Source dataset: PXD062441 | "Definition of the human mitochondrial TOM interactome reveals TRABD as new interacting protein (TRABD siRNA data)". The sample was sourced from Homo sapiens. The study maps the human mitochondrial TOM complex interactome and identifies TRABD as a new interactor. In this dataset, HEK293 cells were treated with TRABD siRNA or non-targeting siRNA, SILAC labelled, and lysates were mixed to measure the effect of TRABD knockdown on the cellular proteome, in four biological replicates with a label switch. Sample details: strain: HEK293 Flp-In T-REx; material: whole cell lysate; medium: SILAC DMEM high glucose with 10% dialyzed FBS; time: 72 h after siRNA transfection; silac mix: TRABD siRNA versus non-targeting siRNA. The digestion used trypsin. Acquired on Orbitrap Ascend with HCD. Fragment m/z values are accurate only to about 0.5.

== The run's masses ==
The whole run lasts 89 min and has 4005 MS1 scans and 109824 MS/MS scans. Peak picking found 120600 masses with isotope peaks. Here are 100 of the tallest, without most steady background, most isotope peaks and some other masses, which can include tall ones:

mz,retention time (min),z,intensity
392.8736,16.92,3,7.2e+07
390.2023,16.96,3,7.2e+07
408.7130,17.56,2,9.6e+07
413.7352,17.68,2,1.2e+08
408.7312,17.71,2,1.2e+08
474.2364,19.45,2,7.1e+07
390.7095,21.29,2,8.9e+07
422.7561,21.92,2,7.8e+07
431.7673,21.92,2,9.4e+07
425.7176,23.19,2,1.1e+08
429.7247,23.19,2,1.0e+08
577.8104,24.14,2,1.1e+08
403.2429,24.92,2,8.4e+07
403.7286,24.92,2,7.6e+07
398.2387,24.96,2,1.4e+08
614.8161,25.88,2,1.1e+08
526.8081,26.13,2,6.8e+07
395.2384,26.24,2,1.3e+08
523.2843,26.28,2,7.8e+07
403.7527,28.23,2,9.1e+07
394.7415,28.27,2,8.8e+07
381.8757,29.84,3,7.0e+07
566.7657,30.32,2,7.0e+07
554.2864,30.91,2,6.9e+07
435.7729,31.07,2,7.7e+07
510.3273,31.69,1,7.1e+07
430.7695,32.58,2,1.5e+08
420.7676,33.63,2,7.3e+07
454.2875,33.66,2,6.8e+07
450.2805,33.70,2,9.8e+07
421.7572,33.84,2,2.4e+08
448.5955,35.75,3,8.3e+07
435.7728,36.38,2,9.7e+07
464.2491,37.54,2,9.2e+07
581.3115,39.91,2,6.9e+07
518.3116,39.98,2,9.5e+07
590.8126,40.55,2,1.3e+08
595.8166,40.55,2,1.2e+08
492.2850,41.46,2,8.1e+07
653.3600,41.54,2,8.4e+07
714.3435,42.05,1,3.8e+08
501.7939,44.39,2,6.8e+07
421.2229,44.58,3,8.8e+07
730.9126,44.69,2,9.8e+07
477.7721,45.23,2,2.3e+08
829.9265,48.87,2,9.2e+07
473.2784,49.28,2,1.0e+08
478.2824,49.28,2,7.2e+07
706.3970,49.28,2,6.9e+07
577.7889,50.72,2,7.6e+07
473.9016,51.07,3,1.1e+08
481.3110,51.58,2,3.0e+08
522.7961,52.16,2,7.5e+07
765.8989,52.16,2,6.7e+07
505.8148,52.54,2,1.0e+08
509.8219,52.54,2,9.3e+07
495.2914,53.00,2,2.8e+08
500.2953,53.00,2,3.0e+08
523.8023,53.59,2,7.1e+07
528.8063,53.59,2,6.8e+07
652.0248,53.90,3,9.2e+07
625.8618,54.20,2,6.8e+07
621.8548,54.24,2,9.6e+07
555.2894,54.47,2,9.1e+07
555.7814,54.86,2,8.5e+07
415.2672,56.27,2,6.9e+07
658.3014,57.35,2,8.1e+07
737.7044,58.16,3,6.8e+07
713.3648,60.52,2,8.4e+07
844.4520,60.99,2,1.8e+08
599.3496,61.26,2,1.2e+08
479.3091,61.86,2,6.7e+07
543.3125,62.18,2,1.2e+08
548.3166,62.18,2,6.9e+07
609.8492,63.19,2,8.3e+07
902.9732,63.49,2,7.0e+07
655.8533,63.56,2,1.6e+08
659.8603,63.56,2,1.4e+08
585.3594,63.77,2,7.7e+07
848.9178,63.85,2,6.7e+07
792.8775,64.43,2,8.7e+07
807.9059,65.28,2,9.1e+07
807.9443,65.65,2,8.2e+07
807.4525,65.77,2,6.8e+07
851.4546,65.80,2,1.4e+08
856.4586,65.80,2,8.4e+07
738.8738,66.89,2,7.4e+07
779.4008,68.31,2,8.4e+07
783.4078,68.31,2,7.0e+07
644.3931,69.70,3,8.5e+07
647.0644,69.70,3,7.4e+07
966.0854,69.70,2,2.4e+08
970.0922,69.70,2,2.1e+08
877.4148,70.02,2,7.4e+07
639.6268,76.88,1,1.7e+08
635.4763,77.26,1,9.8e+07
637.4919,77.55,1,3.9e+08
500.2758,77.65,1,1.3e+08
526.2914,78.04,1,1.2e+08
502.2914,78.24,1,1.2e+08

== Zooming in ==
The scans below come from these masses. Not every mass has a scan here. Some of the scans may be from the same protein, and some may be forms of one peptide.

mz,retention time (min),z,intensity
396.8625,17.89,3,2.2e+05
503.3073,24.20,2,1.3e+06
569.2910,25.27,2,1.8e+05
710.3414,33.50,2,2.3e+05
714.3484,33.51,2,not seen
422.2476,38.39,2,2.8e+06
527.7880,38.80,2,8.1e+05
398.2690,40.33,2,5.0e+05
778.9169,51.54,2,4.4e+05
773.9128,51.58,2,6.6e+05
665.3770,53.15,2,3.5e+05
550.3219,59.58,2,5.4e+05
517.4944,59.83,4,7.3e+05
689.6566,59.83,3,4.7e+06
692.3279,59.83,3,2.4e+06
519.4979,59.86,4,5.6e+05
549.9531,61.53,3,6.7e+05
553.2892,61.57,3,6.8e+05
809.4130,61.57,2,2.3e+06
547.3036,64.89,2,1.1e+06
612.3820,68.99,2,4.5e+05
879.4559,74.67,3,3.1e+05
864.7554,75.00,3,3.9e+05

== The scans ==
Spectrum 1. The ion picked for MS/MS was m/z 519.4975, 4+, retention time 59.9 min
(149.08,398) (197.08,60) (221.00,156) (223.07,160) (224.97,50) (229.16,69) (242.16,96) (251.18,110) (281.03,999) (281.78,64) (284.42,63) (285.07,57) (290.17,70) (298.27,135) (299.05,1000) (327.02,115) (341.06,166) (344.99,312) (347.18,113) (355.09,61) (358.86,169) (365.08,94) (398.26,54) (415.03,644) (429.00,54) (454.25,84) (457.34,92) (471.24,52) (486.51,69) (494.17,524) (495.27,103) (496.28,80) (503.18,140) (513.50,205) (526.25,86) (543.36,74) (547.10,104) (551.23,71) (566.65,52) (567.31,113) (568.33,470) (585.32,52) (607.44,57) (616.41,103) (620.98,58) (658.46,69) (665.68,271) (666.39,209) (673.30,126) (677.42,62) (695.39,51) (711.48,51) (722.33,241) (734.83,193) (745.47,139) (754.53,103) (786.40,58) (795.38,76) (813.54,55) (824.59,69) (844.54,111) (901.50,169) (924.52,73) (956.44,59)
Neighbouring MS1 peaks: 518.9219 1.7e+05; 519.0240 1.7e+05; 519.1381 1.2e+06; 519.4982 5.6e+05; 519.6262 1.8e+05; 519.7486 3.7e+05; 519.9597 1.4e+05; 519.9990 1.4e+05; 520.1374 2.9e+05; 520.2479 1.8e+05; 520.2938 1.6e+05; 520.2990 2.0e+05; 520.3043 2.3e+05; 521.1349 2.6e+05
What it could be:
  HLNEIDLFHC[Carbamidomethyl]IDPNDSK[Label:13C(6)15N(2)] [99%]
Matched peaks:
  223.07 a2
  242.16 y2
  251.18 b2
  347.18 b3-H2O
  365.08 b3
  454.25 y4-NH3
  471.24 y4
  494.17 b4
  495.27 b4 iso1
  547.10 y9 2+
  568.33 y5
  607.44 b5
  620.98 y10 2+
  677.42 y11 2+
  722.33 b6
  734.83 y12 2+
  745.47 b12-H2O 2+
  754.53 b12 2+
  956.44 y8

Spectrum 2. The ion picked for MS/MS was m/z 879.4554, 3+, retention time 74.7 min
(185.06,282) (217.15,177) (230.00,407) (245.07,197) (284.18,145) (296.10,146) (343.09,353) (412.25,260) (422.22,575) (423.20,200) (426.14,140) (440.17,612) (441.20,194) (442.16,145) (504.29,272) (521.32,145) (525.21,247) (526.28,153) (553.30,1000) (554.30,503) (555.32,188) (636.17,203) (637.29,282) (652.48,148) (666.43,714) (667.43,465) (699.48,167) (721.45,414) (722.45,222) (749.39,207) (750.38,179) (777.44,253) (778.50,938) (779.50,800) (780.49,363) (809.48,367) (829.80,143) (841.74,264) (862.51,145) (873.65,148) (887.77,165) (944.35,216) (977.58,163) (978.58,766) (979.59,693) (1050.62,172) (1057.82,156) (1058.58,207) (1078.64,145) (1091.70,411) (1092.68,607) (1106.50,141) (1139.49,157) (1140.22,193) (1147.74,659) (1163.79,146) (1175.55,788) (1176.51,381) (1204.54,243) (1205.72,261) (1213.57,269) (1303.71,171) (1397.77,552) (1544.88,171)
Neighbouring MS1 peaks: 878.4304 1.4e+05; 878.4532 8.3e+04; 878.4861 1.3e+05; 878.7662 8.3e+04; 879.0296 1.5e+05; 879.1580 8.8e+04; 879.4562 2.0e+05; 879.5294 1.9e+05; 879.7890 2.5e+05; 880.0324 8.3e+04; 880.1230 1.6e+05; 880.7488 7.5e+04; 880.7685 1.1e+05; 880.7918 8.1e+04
What it could be:
  NDIPSSYMALFPHLLQPVLWER[Label:13C(6)15N(4)] [99%]
Matched peaks:
  185.06 y1
  230.00 b2
  296.10 y2-H2O
  343.09 b3
  422.22 b4-H2O
  440.17 b4
  441.20 b4 iso1
  553.30 y13 3+
  699.48 y11 2+
  777.44 b7
  809.48 y6
  829.80 y13 2+
  873.65 parent-H2O 3+
  1050.62 y8
  1147.74 y19 2+
  1163.79 y9
  1204.54 y20 2+
  1397.77 y11
  1544.88 y12

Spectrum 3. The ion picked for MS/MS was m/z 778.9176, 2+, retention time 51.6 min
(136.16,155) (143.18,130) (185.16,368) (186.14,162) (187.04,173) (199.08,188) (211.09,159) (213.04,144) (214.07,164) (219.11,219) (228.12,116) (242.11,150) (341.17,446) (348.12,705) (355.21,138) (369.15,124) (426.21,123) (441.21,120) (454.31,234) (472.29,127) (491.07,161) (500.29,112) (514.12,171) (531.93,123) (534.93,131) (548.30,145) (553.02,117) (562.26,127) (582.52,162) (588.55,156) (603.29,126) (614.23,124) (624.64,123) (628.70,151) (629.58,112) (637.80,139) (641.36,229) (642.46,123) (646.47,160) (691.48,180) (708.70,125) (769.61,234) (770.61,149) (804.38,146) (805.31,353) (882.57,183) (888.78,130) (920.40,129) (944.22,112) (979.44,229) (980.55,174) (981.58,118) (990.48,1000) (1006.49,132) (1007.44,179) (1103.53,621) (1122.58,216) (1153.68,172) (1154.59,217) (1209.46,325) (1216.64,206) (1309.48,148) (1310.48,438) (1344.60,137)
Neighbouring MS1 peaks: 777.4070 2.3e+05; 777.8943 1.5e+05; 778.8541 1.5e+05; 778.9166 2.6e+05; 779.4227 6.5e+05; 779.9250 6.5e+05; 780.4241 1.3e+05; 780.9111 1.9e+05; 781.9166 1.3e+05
What it could be:
  IVQLLGQNEVDYR[Label:13C(6)15N(4)] [99%]
Matched peaks:
  136.16 imm Y
  185.16 y1 or a2
  213.04 b2
  341.17 b3
  348.12 y2
  426.21 a4
  454.31 b4
  562.26 y4
  805.31 y6
  990.48 y8
  1103.53 y9
  1209.46 b11
  1216.64 y10
  1344.60 y11

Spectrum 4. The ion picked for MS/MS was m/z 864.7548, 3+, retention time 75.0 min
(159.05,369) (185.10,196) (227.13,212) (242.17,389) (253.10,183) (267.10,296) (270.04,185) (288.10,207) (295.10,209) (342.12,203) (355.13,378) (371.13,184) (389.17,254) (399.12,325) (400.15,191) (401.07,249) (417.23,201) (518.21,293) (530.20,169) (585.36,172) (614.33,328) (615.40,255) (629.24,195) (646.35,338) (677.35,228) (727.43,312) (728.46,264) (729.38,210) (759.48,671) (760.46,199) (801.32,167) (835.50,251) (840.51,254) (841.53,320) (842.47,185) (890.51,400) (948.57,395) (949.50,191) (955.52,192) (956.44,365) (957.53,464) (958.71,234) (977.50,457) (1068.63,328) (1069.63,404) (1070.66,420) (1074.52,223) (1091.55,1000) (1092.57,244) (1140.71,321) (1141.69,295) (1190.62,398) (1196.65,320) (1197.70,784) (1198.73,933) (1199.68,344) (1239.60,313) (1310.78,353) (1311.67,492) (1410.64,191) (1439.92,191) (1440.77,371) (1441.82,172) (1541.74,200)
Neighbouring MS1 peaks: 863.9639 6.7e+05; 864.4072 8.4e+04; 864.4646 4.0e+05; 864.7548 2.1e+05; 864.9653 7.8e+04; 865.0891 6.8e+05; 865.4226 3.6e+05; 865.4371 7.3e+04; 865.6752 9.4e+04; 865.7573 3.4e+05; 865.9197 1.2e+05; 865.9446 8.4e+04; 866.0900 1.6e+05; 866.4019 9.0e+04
What it could be:
  FFEGPVTGIFSGYVNSMLQEYAK[Label:13C(6)15N(2)] [99%]
Matched peaks:
  267.10 a2
  295.10 b2
  389.17 y3
  518.21 y4
  629.24 y5-NH3
  646.35 y5
  677.35 b6 or y11 2+
  759.48 y6
  760.46 y6 iso1
  835.50 b8
  890.51 y7
  948.57 b9
  949.50 b9 iso1
  977.50 y8
  1074.52 y9-NH3
  1091.55 y9
  1092.57 y9 iso1
  1190.62 y10
  1239.60 b12
  1410.64 y12

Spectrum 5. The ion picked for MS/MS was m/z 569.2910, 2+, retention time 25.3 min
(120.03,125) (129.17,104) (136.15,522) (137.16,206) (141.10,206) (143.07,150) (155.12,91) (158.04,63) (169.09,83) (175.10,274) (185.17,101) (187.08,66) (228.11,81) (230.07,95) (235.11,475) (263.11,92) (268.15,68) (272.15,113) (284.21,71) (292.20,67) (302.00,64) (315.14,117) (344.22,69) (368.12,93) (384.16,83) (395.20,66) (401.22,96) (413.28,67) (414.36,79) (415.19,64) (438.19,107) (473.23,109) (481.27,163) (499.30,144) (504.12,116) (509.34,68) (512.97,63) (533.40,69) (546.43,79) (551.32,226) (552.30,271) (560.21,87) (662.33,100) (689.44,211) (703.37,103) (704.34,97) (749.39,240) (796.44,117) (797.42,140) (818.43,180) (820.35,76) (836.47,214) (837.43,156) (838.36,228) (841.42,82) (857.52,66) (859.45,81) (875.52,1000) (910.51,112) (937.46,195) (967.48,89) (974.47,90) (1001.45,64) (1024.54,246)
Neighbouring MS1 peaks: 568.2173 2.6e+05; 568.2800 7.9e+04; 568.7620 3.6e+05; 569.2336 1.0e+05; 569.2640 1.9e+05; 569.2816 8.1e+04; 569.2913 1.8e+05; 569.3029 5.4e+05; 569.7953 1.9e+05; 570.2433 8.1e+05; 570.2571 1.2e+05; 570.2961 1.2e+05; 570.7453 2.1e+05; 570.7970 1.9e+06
What it could be:
  LSTSSYSQVR[Label:13C(6)15N(4)] [99%]
Matched peaks:
  136.15 imm Y
  185.17 y1
  395.20 y3-NH3
  481.27 y4-H2O
  499.30 y4
  512.97 y9 2+
  560.21 parent-H2O 2+
  662.33 y5
  749.39 y6
  818.43 y7-H2O
  836.47 y7
  937.46 y8
  1024.54 y9

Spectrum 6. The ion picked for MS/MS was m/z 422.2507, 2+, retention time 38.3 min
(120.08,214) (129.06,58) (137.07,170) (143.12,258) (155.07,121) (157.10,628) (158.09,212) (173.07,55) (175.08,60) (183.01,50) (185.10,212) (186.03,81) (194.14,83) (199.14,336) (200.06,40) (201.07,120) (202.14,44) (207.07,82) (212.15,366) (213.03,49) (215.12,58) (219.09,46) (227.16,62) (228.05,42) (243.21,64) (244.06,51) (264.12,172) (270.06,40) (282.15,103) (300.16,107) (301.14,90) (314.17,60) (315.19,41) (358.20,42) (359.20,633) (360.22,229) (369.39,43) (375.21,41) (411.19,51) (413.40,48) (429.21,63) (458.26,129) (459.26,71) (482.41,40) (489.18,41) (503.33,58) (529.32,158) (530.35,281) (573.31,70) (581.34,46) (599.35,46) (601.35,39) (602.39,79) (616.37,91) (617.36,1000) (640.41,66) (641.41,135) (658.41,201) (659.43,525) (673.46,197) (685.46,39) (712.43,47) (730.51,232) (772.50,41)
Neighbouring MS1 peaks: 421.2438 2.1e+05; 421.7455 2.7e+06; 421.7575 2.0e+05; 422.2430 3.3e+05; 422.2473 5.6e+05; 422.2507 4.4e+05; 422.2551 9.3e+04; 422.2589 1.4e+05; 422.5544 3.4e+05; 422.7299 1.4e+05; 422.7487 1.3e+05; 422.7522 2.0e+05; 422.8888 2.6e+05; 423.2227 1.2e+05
What it could be:
  LLSTFPR[Label:13C(6)15N(4)] [99%]
Matched peaks:
  120.08 imm F
  185.10 y1
  199.14 a2
  227.16 b2
  264.12 y2-H2O
  282.15 y2
  314.17 b3
  429.21 y3
  530.35 y4
  599.35 y5-H2O
  617.36 y5
  641.41 b6-H2O
  659.43 b6
  712.43 y6-H2O
  730.51 y6

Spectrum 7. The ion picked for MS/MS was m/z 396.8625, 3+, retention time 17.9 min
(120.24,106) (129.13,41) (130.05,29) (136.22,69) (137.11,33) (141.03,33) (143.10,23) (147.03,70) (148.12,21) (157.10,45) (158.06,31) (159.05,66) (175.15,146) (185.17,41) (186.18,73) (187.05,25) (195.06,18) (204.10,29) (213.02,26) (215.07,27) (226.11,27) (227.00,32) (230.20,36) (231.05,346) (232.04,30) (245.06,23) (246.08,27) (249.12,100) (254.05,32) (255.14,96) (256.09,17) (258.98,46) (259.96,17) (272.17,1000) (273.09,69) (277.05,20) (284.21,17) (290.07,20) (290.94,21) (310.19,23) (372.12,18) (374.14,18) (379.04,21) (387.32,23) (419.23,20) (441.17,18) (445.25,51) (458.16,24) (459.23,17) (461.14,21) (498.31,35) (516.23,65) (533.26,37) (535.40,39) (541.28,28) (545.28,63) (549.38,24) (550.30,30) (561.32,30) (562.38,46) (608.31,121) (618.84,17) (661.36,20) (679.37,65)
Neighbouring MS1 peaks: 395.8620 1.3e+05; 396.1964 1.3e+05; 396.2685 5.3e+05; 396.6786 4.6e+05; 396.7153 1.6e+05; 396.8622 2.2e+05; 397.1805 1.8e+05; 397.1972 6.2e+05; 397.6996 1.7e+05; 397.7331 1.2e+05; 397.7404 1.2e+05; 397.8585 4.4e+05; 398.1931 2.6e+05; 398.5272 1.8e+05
What it could be:
  [Carbamidomethyl]-KGESGQSWPR [70%]
Matched peaks:
  157.10 y1-H2O
  159.05 imm W
  175.15 y1
  186.18 b1
  226.11 b2-NH3
  255.14 y2-NH3
  272.17 y2
  458.16 y3
  516.23 b5
  545.28 y4

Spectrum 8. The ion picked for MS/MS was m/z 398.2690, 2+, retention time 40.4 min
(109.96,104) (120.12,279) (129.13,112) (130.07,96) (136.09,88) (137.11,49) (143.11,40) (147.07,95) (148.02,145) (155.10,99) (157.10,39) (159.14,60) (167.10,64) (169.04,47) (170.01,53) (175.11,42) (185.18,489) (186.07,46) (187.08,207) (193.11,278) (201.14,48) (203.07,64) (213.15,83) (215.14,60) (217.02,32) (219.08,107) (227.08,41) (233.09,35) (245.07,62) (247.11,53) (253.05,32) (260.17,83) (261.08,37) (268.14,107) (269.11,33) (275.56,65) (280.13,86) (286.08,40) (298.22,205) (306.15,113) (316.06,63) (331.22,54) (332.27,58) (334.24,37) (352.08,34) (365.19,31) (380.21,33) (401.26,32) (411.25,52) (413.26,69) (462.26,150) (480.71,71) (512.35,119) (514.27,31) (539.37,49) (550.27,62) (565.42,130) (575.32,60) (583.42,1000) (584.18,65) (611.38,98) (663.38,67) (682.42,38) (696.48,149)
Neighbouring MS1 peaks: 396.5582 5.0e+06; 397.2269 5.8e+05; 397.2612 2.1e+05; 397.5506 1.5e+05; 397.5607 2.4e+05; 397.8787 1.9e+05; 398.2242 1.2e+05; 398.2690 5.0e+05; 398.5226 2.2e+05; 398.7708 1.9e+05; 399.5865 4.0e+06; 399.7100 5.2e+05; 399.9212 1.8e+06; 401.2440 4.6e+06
What it could be:
  VIATLLR[Label:13C(6)15N(4)] [98%]
Matched peaks:
  167.10 y1-H2O
  185.18 y1 or a2
  213.15 b2
  280.13 y2-H2O
  298.22 y2
  411.25 y3
  512.35 y4
  565.42 y5-H2O
  583.42 y5
  611.38 b6
  696.48 y6

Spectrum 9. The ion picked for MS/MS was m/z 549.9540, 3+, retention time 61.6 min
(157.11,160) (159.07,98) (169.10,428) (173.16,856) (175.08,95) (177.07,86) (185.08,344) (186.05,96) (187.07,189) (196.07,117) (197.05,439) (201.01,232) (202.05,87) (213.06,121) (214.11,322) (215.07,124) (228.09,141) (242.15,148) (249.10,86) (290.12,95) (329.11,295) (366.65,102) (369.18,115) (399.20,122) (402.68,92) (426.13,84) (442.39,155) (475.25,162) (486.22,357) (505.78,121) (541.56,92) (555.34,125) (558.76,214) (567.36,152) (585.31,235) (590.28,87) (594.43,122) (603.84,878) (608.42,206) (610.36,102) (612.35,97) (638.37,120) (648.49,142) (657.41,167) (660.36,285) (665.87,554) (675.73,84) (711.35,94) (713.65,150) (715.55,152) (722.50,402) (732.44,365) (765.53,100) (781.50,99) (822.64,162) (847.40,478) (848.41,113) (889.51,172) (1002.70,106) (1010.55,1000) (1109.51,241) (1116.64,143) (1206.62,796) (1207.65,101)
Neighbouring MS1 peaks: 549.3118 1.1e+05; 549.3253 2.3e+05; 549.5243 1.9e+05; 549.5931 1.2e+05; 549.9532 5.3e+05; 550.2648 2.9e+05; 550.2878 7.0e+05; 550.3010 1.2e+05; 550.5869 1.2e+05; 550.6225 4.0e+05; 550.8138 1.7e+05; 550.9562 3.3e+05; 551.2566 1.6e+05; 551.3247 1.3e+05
What it could be:
  TVQIPVYDFVSHSR [99%]
Matched peaks:
  157.11 y1-H2O
  173.16 a2
  175.08 y1
  201.01 b2
  329.11 b3
  366.65 y6 2+
  399.20 y3
  442.39 b4
  486.22 y4
  505.78 y8 2+
  555.34 y9 2+
  585.31 y5
  603.84 y10 2+
  610.36 a6
  638.37 b6
  660.36 y11 2+
  732.44 y6
  847.40 y7
  848.41 y7 iso1
  1010.55 y8
  1109.51 y9
  1206.62 y10
  1207.65 y10 iso1

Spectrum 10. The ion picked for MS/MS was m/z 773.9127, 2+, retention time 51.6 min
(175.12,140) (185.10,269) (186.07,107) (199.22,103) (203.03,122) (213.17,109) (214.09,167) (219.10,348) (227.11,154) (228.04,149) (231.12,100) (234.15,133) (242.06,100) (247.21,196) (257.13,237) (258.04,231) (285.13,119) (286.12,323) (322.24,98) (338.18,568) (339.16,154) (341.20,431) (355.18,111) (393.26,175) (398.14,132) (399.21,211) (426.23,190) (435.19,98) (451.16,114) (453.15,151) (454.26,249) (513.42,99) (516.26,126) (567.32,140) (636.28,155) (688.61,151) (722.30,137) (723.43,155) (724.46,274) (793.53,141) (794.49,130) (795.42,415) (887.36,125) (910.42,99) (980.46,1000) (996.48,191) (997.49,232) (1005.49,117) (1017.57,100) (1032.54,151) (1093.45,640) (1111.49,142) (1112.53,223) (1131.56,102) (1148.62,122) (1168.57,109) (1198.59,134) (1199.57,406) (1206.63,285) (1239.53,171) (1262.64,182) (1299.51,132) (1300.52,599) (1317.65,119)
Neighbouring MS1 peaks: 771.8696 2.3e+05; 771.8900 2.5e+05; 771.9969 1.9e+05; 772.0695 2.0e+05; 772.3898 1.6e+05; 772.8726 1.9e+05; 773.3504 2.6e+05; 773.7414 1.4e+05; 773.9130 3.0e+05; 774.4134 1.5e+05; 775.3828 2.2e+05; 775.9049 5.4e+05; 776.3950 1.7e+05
Relative to scan 3, the neutral mass is about 10.01 Da lighter. The peaks in common include that scan's b2, b3 and b4. Shifted by that mass: scan 3's y2 to 338.18, y6 to 795.42, y8 to 980.46, y9 to 1093.45, y10 to 1206.63.
What it could be:
  IVQLLGQNEVDYR [99%]
Matched peaks:
  175.12 y1
  185.10 a2
  213.17 b2
  338.18 y2
  341.20 b3
  398.14 y6 2+
  426.23 a4
  435.19 y3-H2O
  453.15 y3
  454.26 b4
  567.32 b5
  724.46 a7
  795.42 y6
  980.46 y8
  1093.45 y9
  1206.63 y10
  1317.65 y11-NH3

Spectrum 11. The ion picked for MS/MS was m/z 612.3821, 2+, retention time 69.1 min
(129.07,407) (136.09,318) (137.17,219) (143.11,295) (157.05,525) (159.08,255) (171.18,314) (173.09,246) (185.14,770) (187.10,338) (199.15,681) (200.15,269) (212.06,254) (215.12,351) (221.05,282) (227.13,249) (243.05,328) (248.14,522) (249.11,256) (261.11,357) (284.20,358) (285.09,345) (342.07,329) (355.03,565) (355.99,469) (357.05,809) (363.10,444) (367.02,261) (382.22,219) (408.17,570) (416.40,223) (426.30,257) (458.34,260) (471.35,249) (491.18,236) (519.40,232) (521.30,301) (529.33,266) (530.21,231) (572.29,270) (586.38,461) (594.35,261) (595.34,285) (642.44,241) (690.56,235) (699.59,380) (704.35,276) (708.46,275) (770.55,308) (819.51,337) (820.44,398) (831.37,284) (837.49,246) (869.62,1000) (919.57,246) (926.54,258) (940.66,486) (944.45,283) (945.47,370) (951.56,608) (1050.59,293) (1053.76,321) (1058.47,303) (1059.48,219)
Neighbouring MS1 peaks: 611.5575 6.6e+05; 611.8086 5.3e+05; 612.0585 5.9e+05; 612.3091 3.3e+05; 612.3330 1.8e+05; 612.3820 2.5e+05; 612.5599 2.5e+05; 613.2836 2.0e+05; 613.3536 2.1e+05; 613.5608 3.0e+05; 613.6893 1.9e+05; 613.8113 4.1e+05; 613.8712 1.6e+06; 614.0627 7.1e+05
What it could be:
  VALAGLLGFGLGK[Label:13C(6)15N(2)] [99%]
Matched peaks:
  143.11 a2
  171.18 b2
  212.06 y2
  284.20 b3
  382.22 y4
  529.33 y5
  586.38 y6
  699.59 y7
  869.62 y9
  940.66 y10
  1053.76 y11

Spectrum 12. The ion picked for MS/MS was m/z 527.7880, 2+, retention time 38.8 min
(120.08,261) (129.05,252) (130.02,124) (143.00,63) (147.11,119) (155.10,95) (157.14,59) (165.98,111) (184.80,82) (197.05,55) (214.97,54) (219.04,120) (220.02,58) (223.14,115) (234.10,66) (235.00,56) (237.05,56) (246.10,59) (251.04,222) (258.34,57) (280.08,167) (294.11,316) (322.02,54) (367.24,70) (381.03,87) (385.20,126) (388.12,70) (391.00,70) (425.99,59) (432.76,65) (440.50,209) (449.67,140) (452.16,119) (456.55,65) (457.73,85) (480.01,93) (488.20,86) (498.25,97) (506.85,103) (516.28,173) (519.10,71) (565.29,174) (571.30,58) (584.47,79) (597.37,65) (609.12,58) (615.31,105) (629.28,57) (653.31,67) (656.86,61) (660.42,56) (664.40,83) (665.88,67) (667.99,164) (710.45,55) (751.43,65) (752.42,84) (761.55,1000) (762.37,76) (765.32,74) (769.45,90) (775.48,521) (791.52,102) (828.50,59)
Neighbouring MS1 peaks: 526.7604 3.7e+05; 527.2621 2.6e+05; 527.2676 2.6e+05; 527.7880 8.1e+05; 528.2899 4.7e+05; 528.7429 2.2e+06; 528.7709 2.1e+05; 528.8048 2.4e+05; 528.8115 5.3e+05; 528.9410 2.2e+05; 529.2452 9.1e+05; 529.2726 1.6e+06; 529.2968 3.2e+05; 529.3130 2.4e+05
What it could be:
  [Carbamidomethyl]-VHPVSTMVK [90%]
Matched peaks:
  129.05 a1 or y1-H2O
  147.11 y1
  157.14 b1
  246.10 y2
  294.11 b2
  449.67 y8 2+
  565.29 y5
  660.42 b6-H2O
  664.40 y6
  761.55 y7
  762.37 y7 iso1
  791.52 b7-H2O

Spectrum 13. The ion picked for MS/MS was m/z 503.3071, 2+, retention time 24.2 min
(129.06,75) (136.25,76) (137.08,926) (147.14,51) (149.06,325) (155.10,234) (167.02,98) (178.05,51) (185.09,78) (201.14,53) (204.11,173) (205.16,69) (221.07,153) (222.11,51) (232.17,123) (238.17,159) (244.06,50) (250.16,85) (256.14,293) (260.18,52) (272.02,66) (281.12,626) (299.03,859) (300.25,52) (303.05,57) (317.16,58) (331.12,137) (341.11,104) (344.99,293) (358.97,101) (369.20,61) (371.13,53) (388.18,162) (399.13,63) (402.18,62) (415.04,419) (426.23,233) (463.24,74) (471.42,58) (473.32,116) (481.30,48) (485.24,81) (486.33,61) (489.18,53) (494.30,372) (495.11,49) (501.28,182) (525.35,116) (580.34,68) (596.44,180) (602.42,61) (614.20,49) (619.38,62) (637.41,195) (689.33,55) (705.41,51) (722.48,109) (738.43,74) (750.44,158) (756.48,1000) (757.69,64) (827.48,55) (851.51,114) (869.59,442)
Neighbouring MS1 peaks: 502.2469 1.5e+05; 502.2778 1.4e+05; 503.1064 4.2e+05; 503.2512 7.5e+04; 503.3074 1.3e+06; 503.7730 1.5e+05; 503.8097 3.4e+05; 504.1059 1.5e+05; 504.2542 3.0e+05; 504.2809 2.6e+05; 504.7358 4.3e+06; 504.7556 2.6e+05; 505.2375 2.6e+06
What it could be:
  K[Label:13C(6)15N(2)]IC[Carbamidomethyl]AVGITK[Label:13C(6)15N(2)] [99%]
Matched peaks:
  137.08 y1-H2O
  155.10 y1
  232.17 b2-H2O
  238.17 y2-H2O
  250.16 b2
  256.14 y2
  299.03 y6 2+
  369.20 y3
  463.24 b4-H2O
  481.30 b4
  494.30 parent-H2O 2+
  525.35 y5
  580.34 b5
  596.44 y6
  619.38 b6-H2O
  637.41 b6
  722.48 a7
  738.43 y7-H2O
  750.44 b7
  756.48 y7
  851.51 b8
  869.59 y8

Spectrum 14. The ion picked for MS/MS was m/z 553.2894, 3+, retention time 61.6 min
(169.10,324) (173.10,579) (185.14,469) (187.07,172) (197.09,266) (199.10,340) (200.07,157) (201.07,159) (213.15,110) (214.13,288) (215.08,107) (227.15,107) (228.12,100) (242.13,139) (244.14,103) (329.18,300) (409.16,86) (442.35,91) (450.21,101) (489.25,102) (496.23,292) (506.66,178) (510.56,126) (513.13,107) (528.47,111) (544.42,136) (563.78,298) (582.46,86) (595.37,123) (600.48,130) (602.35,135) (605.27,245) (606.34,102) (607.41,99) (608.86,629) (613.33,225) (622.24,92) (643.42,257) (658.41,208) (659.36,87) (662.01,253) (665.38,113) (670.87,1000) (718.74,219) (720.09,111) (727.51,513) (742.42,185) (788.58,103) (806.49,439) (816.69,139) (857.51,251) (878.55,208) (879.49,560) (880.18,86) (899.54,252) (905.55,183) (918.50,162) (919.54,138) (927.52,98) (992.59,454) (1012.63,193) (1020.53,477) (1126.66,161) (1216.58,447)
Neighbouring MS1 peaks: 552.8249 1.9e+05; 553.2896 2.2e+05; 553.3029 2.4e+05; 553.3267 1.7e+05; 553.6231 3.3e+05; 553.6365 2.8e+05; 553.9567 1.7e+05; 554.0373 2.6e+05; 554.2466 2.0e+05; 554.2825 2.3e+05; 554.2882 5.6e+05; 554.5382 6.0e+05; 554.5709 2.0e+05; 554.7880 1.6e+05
Compared with scan 9, this peptide measures about 10.01 Da heavier. Recurring here: scan 9's b2, b3 and b4. Shifted by that mass: that scan's y1 to 185.14, y3 to 409.16, y4 to 496.23, y5 to 595.37, y6 to 742.42.
What it could be:
  TVQIPVYDFVSHSR[Label:13C(6)15N(4)] [99%]
Matched peaks:
  173.10 a2
  185.14 y1
  201.07 b2
  329.18 b3
  409.16 y3
  442.35 b4
  496.23 y4
  595.37 y5
  608.86 y10 2+
  665.38 y11 2+
  742.42 y6
  857.51 y7
  1020.53 y8
  1216.58 y10

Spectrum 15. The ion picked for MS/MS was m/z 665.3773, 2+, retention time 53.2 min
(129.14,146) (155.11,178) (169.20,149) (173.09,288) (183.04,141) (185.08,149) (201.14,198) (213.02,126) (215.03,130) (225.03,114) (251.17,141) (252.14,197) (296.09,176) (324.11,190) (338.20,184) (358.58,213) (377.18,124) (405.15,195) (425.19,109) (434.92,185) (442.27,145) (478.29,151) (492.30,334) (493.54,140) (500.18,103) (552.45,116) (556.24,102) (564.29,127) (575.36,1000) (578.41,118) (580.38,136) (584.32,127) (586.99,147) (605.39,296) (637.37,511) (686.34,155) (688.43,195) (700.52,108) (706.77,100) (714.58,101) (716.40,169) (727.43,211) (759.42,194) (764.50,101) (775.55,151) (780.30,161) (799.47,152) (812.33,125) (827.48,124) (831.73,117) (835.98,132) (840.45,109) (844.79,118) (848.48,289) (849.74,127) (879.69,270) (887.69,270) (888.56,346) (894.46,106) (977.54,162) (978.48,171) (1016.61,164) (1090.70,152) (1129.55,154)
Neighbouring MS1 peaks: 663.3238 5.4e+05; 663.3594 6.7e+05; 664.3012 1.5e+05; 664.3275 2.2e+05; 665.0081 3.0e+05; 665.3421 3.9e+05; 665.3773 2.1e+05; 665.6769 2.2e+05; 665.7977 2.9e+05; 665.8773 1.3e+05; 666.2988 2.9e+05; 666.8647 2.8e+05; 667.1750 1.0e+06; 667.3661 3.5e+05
What it could be:
  LSLEQALPPEPK[Label:13C(6)15N(2)] [99%]
Matched peaks:
  155.11 y1
  173.09 a2
  183.04 b2-H2O
  201.14 b2
  252.14 y2
  425.19 b4-H2O
  478.29 y4
  575.36 y5
  688.43 y6
  759.42 y7
  1016.61 y9
  1129.55 y10

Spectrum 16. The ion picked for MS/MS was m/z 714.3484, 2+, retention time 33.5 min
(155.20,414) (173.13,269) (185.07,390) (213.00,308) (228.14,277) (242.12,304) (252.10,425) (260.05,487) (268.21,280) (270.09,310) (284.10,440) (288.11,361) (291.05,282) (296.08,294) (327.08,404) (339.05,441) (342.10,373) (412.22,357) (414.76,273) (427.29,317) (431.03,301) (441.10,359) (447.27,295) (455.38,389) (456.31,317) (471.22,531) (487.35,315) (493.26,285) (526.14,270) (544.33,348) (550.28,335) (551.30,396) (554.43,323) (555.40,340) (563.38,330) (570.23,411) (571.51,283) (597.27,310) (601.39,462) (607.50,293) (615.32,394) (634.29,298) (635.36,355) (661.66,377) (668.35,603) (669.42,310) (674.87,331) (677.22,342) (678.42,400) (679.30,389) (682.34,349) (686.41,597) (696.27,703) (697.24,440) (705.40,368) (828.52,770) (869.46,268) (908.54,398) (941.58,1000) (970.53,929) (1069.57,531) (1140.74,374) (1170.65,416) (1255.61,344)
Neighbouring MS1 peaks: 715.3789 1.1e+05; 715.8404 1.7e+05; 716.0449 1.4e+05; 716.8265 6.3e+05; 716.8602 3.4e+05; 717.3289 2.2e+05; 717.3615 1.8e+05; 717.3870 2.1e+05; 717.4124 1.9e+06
What it could be:
  ATDAQLC[Carbamidomethyl]LESSPK[Label:13C(6)15N(2)] [99%]
Matched peaks:
  155.20 y1
  173.13 b2
  252.10 y2
  260.05 a3
  270.09 b3-H2O
  288.11 b3
  339.05 y3
  414.76 y7 2+
  471.22 y8 2+
  487.35 b5
  555.40 y5
  668.35 y6
  669.42 y6 iso1
  705.40 parent-H2O 2+
  828.52 y7
  941.58 y8
  1069.57 y9
  1140.74 y10
  1255.61 y11

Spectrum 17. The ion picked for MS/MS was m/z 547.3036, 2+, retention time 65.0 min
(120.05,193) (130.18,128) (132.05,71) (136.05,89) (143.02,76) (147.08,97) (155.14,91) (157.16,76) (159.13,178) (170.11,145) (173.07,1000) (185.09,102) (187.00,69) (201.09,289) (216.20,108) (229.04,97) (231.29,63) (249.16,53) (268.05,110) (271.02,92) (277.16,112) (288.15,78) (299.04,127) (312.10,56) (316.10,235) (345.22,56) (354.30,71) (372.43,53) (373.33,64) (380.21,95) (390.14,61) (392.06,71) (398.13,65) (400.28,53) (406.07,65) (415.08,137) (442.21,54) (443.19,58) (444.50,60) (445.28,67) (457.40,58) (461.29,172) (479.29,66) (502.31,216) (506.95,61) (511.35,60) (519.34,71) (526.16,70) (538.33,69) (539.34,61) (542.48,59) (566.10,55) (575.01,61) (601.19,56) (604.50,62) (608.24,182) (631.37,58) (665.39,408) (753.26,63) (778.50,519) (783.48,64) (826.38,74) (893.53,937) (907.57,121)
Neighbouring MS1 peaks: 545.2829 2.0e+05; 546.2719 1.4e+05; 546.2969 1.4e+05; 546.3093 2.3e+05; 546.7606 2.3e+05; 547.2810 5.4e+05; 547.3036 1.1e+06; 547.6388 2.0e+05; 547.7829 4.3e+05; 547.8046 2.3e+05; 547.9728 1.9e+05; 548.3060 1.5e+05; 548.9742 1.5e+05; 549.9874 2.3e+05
What it could be:
  SLDIYSFIK[Label:13C(6)15N(2)] [99%]
Matched peaks:
  120.05 imm F
  136.05 imm Y
  155.14 y1
  173.07 a2
  201.09 b2
  288.15 a3
  316.10 b3
  502.31 y4
  538.33 parent-H2O 2+
  665.39 y5
  778.50 y6
  826.38 b7
  893.53 y7

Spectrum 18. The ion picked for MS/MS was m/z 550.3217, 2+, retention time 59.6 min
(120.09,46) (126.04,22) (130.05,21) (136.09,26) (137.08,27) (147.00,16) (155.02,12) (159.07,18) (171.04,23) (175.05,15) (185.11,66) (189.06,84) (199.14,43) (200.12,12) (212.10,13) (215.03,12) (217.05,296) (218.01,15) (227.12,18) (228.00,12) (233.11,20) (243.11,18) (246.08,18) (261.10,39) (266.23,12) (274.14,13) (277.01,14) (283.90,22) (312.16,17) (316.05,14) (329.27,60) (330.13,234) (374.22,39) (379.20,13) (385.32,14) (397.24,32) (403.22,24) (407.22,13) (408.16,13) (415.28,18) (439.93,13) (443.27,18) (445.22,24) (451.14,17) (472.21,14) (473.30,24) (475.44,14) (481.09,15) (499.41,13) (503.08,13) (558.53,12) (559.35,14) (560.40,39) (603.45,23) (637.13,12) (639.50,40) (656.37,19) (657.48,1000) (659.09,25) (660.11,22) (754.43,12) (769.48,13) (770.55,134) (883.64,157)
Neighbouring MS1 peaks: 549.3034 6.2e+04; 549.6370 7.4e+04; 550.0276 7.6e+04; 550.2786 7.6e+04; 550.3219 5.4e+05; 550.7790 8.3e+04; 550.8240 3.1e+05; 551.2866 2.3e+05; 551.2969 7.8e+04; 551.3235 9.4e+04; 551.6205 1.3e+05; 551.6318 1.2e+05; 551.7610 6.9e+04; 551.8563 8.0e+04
What it could be:
  SELIPYLVR[Label:13C(6)15N(4)] [99%]
Matched peaks:
  136.09 imm Y
  185.11 y1
  189.06 a2
  199.14 b2-H2O
  217.05 b2
  329.27 y5 2+
  330.13 b3
  397.24 y3
  560.40 y4
  657.48 y5
  770.55 y6
  883.64 y7

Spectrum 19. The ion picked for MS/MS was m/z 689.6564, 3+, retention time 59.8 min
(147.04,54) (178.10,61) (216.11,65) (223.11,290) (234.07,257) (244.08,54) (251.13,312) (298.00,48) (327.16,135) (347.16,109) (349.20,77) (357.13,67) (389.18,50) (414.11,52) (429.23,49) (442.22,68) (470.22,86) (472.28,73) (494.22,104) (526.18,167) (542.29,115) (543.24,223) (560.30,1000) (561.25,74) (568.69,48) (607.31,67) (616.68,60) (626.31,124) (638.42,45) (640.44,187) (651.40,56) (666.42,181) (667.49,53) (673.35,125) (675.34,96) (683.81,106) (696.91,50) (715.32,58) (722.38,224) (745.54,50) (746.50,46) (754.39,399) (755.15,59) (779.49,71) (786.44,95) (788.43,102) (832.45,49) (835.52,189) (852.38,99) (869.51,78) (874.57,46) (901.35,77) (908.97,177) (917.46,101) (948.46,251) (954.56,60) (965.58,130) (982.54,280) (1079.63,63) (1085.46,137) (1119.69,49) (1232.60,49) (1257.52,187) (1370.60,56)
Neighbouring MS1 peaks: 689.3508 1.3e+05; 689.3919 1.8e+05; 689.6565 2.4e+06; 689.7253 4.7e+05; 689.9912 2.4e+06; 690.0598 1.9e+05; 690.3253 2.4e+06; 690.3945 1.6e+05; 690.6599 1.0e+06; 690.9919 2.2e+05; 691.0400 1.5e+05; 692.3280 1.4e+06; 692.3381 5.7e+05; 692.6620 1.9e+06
Against scan 1, the neutral mass is about 8.01 Da lighter. Shared peaks include scan 1's b2, b4, b5, b6 and b12 2+. Shifted by that mass, divided by the ion's charge: scan 1's y2 to 234.07, y5 to 560.30, y8 to 948.46, y10 2+ to 616.68, y11 2+ to 673.35.
What it could be:
  HLNEIDLFHC[Carbamidomethyl]IDPNDSK [99%]
Matched peaks:
  147.04 y1
  216.11 y2-H2O
  223.11 a2
  234.07 y2
  251.13 b2
  347.16 b3-H2O
  349.20 y3
  494.22 b4
  542.29 y5-H2O
  543.24 y9 2+ or y5-NH3
  560.30 y5
  561.25 y5 iso1
  607.31 b5
  616.68 y10 2+
  640.44 b10 2+
  673.35 y11 2+
  675.34 y6
  683.81 parent-H2O 3+
  696.91 b11 2+
  722.38 b6
  745.54 b12-H2O 2+
  754.39 b12 2+
  788.43 y7
  835.52 b7
  852.38 y14 2+
  917.46 b15 2+
  948.46 y8
  965.58 y16 2+
  982.54 b8
  1085.46 y9
  1119.69 b9
  1232.60 y10

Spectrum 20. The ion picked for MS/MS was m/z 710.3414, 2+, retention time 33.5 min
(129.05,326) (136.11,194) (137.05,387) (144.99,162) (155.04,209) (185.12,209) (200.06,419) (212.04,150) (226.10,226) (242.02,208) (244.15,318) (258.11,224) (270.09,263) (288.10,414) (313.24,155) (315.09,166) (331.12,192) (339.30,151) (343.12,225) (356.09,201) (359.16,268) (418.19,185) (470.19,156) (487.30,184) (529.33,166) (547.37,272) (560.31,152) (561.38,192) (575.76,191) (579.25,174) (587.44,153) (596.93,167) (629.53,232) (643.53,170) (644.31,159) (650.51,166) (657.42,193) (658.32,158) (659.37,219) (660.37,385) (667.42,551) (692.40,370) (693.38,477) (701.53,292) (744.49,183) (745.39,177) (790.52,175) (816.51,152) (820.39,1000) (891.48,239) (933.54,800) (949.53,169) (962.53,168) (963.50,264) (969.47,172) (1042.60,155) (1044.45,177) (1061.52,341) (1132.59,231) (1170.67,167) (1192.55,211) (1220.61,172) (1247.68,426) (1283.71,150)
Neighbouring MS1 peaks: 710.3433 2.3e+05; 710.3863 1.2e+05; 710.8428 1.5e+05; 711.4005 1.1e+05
Compared with scan 16, this peptide measures about 8.01 Da lighter. Recurring here: scan 16's b3 and b5. Moved by the same mass: scan 16's y2 to 244.15, y5 to 547.37, y6 to 660.37, y7 to 820.39, y8 to 933.54.
What it could be:
  ATDAQLC[Carbamidomethyl]LESSPK [99%]
Matched peaks:
  129.05 y1-H2O
  155.04 b2-H2O
  226.10 y2-H2O
  244.15 y2
  270.09 b3-H2O
  288.10 b3
  313.24 y3-H2O
  331.12 y3 or a4
  359.16 b4
  418.19 y4
  470.19 b5-NH3
  487.30 b5
  547.37 y5
  660.37 y6
  701.53 parent-H2O 2+
  820.39 y7
  933.54 y8
  1061.52 y9
  1132.59 y10
  1247.68 y11

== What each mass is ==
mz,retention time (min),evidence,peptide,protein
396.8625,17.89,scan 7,[Carbamidomethyl]-KGESGQSWPR (uncertain),"PTGES3, if the peptide is right"
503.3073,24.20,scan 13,K[Label:13C(6)15N(2)]IC[Carbamidomethyl]AVGITK[Label:13C(6)15N(2)],CSE1L
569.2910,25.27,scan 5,LSTSSYSQVR[Label:13C(6)15N(4)],PSME4
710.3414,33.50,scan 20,ATDAQLC[Carbamidomethyl]LESSPK,LRBA (or a close relative)
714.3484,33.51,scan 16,ATDAQLC[Carbamidomethyl]LESSPK[Label:13C(6)15N(2)],LRBA (or a close relative)
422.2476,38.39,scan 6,LLSTFPR[Label:13C(6)15N(4)],FAF1
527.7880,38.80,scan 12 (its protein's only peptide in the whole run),[Carbamidomethyl]-VHPVSTMVK,LDHC (rests on one peptide)
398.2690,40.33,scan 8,VIATLLR[Label:13C(6)15N(4)],LRBA (or a close relative)
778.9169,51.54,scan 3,IVQLLGQNEVDYR[Label:13C(6)15N(4)],UCK2
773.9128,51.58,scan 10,IVQLLGQNEVDYR,UCK2
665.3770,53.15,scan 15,LSLEQALPPEPK[Label:13C(6)15N(2)],FAF1
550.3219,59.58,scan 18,SELIPYLVR[Label:13C(6)15N(4)],EIF2B3
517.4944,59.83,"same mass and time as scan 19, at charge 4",HLNEIDLFHC[Carbamidomethyl]IDPNDSK,PTGES3
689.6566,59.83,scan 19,HLNEIDLFHC[Carbamidomethyl]IDPNDSK,PTGES3
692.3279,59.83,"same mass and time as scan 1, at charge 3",HLNEIDLFHC[Carbamidomethyl]IDPNDSK[Label:13C(6)15N(2)],PTGES3
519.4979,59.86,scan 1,HLNEIDLFHC[Carbamidomethyl]IDPNDSK[Label:13C(6)15N(2)],PTGES3
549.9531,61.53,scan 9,TVQIPVYDFVSHSR,UCK2
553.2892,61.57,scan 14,TVQIPVYDFVSHSR[Label:13C(6)15N(4)],UCK2
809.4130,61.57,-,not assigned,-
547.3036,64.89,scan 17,SLDIYSFIK[Label:13C(6)15N(2)],EIF2B3
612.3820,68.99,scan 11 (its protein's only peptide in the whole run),VALAGLLGFGLGK[Label:13C(6)15N(2)],OCIAD2 (rests on one peptide)
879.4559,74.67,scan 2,NDIPSSYMALFPHLLQPVLWER[Label:13C(6)15N(4)],CSE1L
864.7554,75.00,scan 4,FFEGPVTGIFSGYVNSMLQEYAK[Label:13C(6)15N(2)],CSE1L

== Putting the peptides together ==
- Scans 2, 4 and 13: 3 peptides of Exportin-2 (CSE1L, P55060). These scans cover residues 396-418, 676-697 and 840-848 of its 971 residues.
- Scans 3, 9, 10 and 14: 2 peptides of Uridine-cytidine kinase 2 (UCK2, Q9BZX2). These scans cover residues 40-52 and 106-119 of its 261 residues.
- Scans 6 and 15: 2 peptides of FAS-associated factor 1 (FAF1, Q9UNN5). These scans cover residues 555-566 and 615-621 of its 650 residues.
- Scans 8, 16 and 20: 2 peptides of Lipopolysaccharide-responsive and beige-like anchor protein (LRBA, P50851). These scans cover residues 425-437 and 821-827 of its 2863 residues. Each could also come from a close relative.
- Scans 17 and 18: 2 peptides of Translation initiation factor eIF2B subunit gamma (EIF2B3, Q9NR50). These scans cover residues 226-234 and 260-268 of its 452 residues.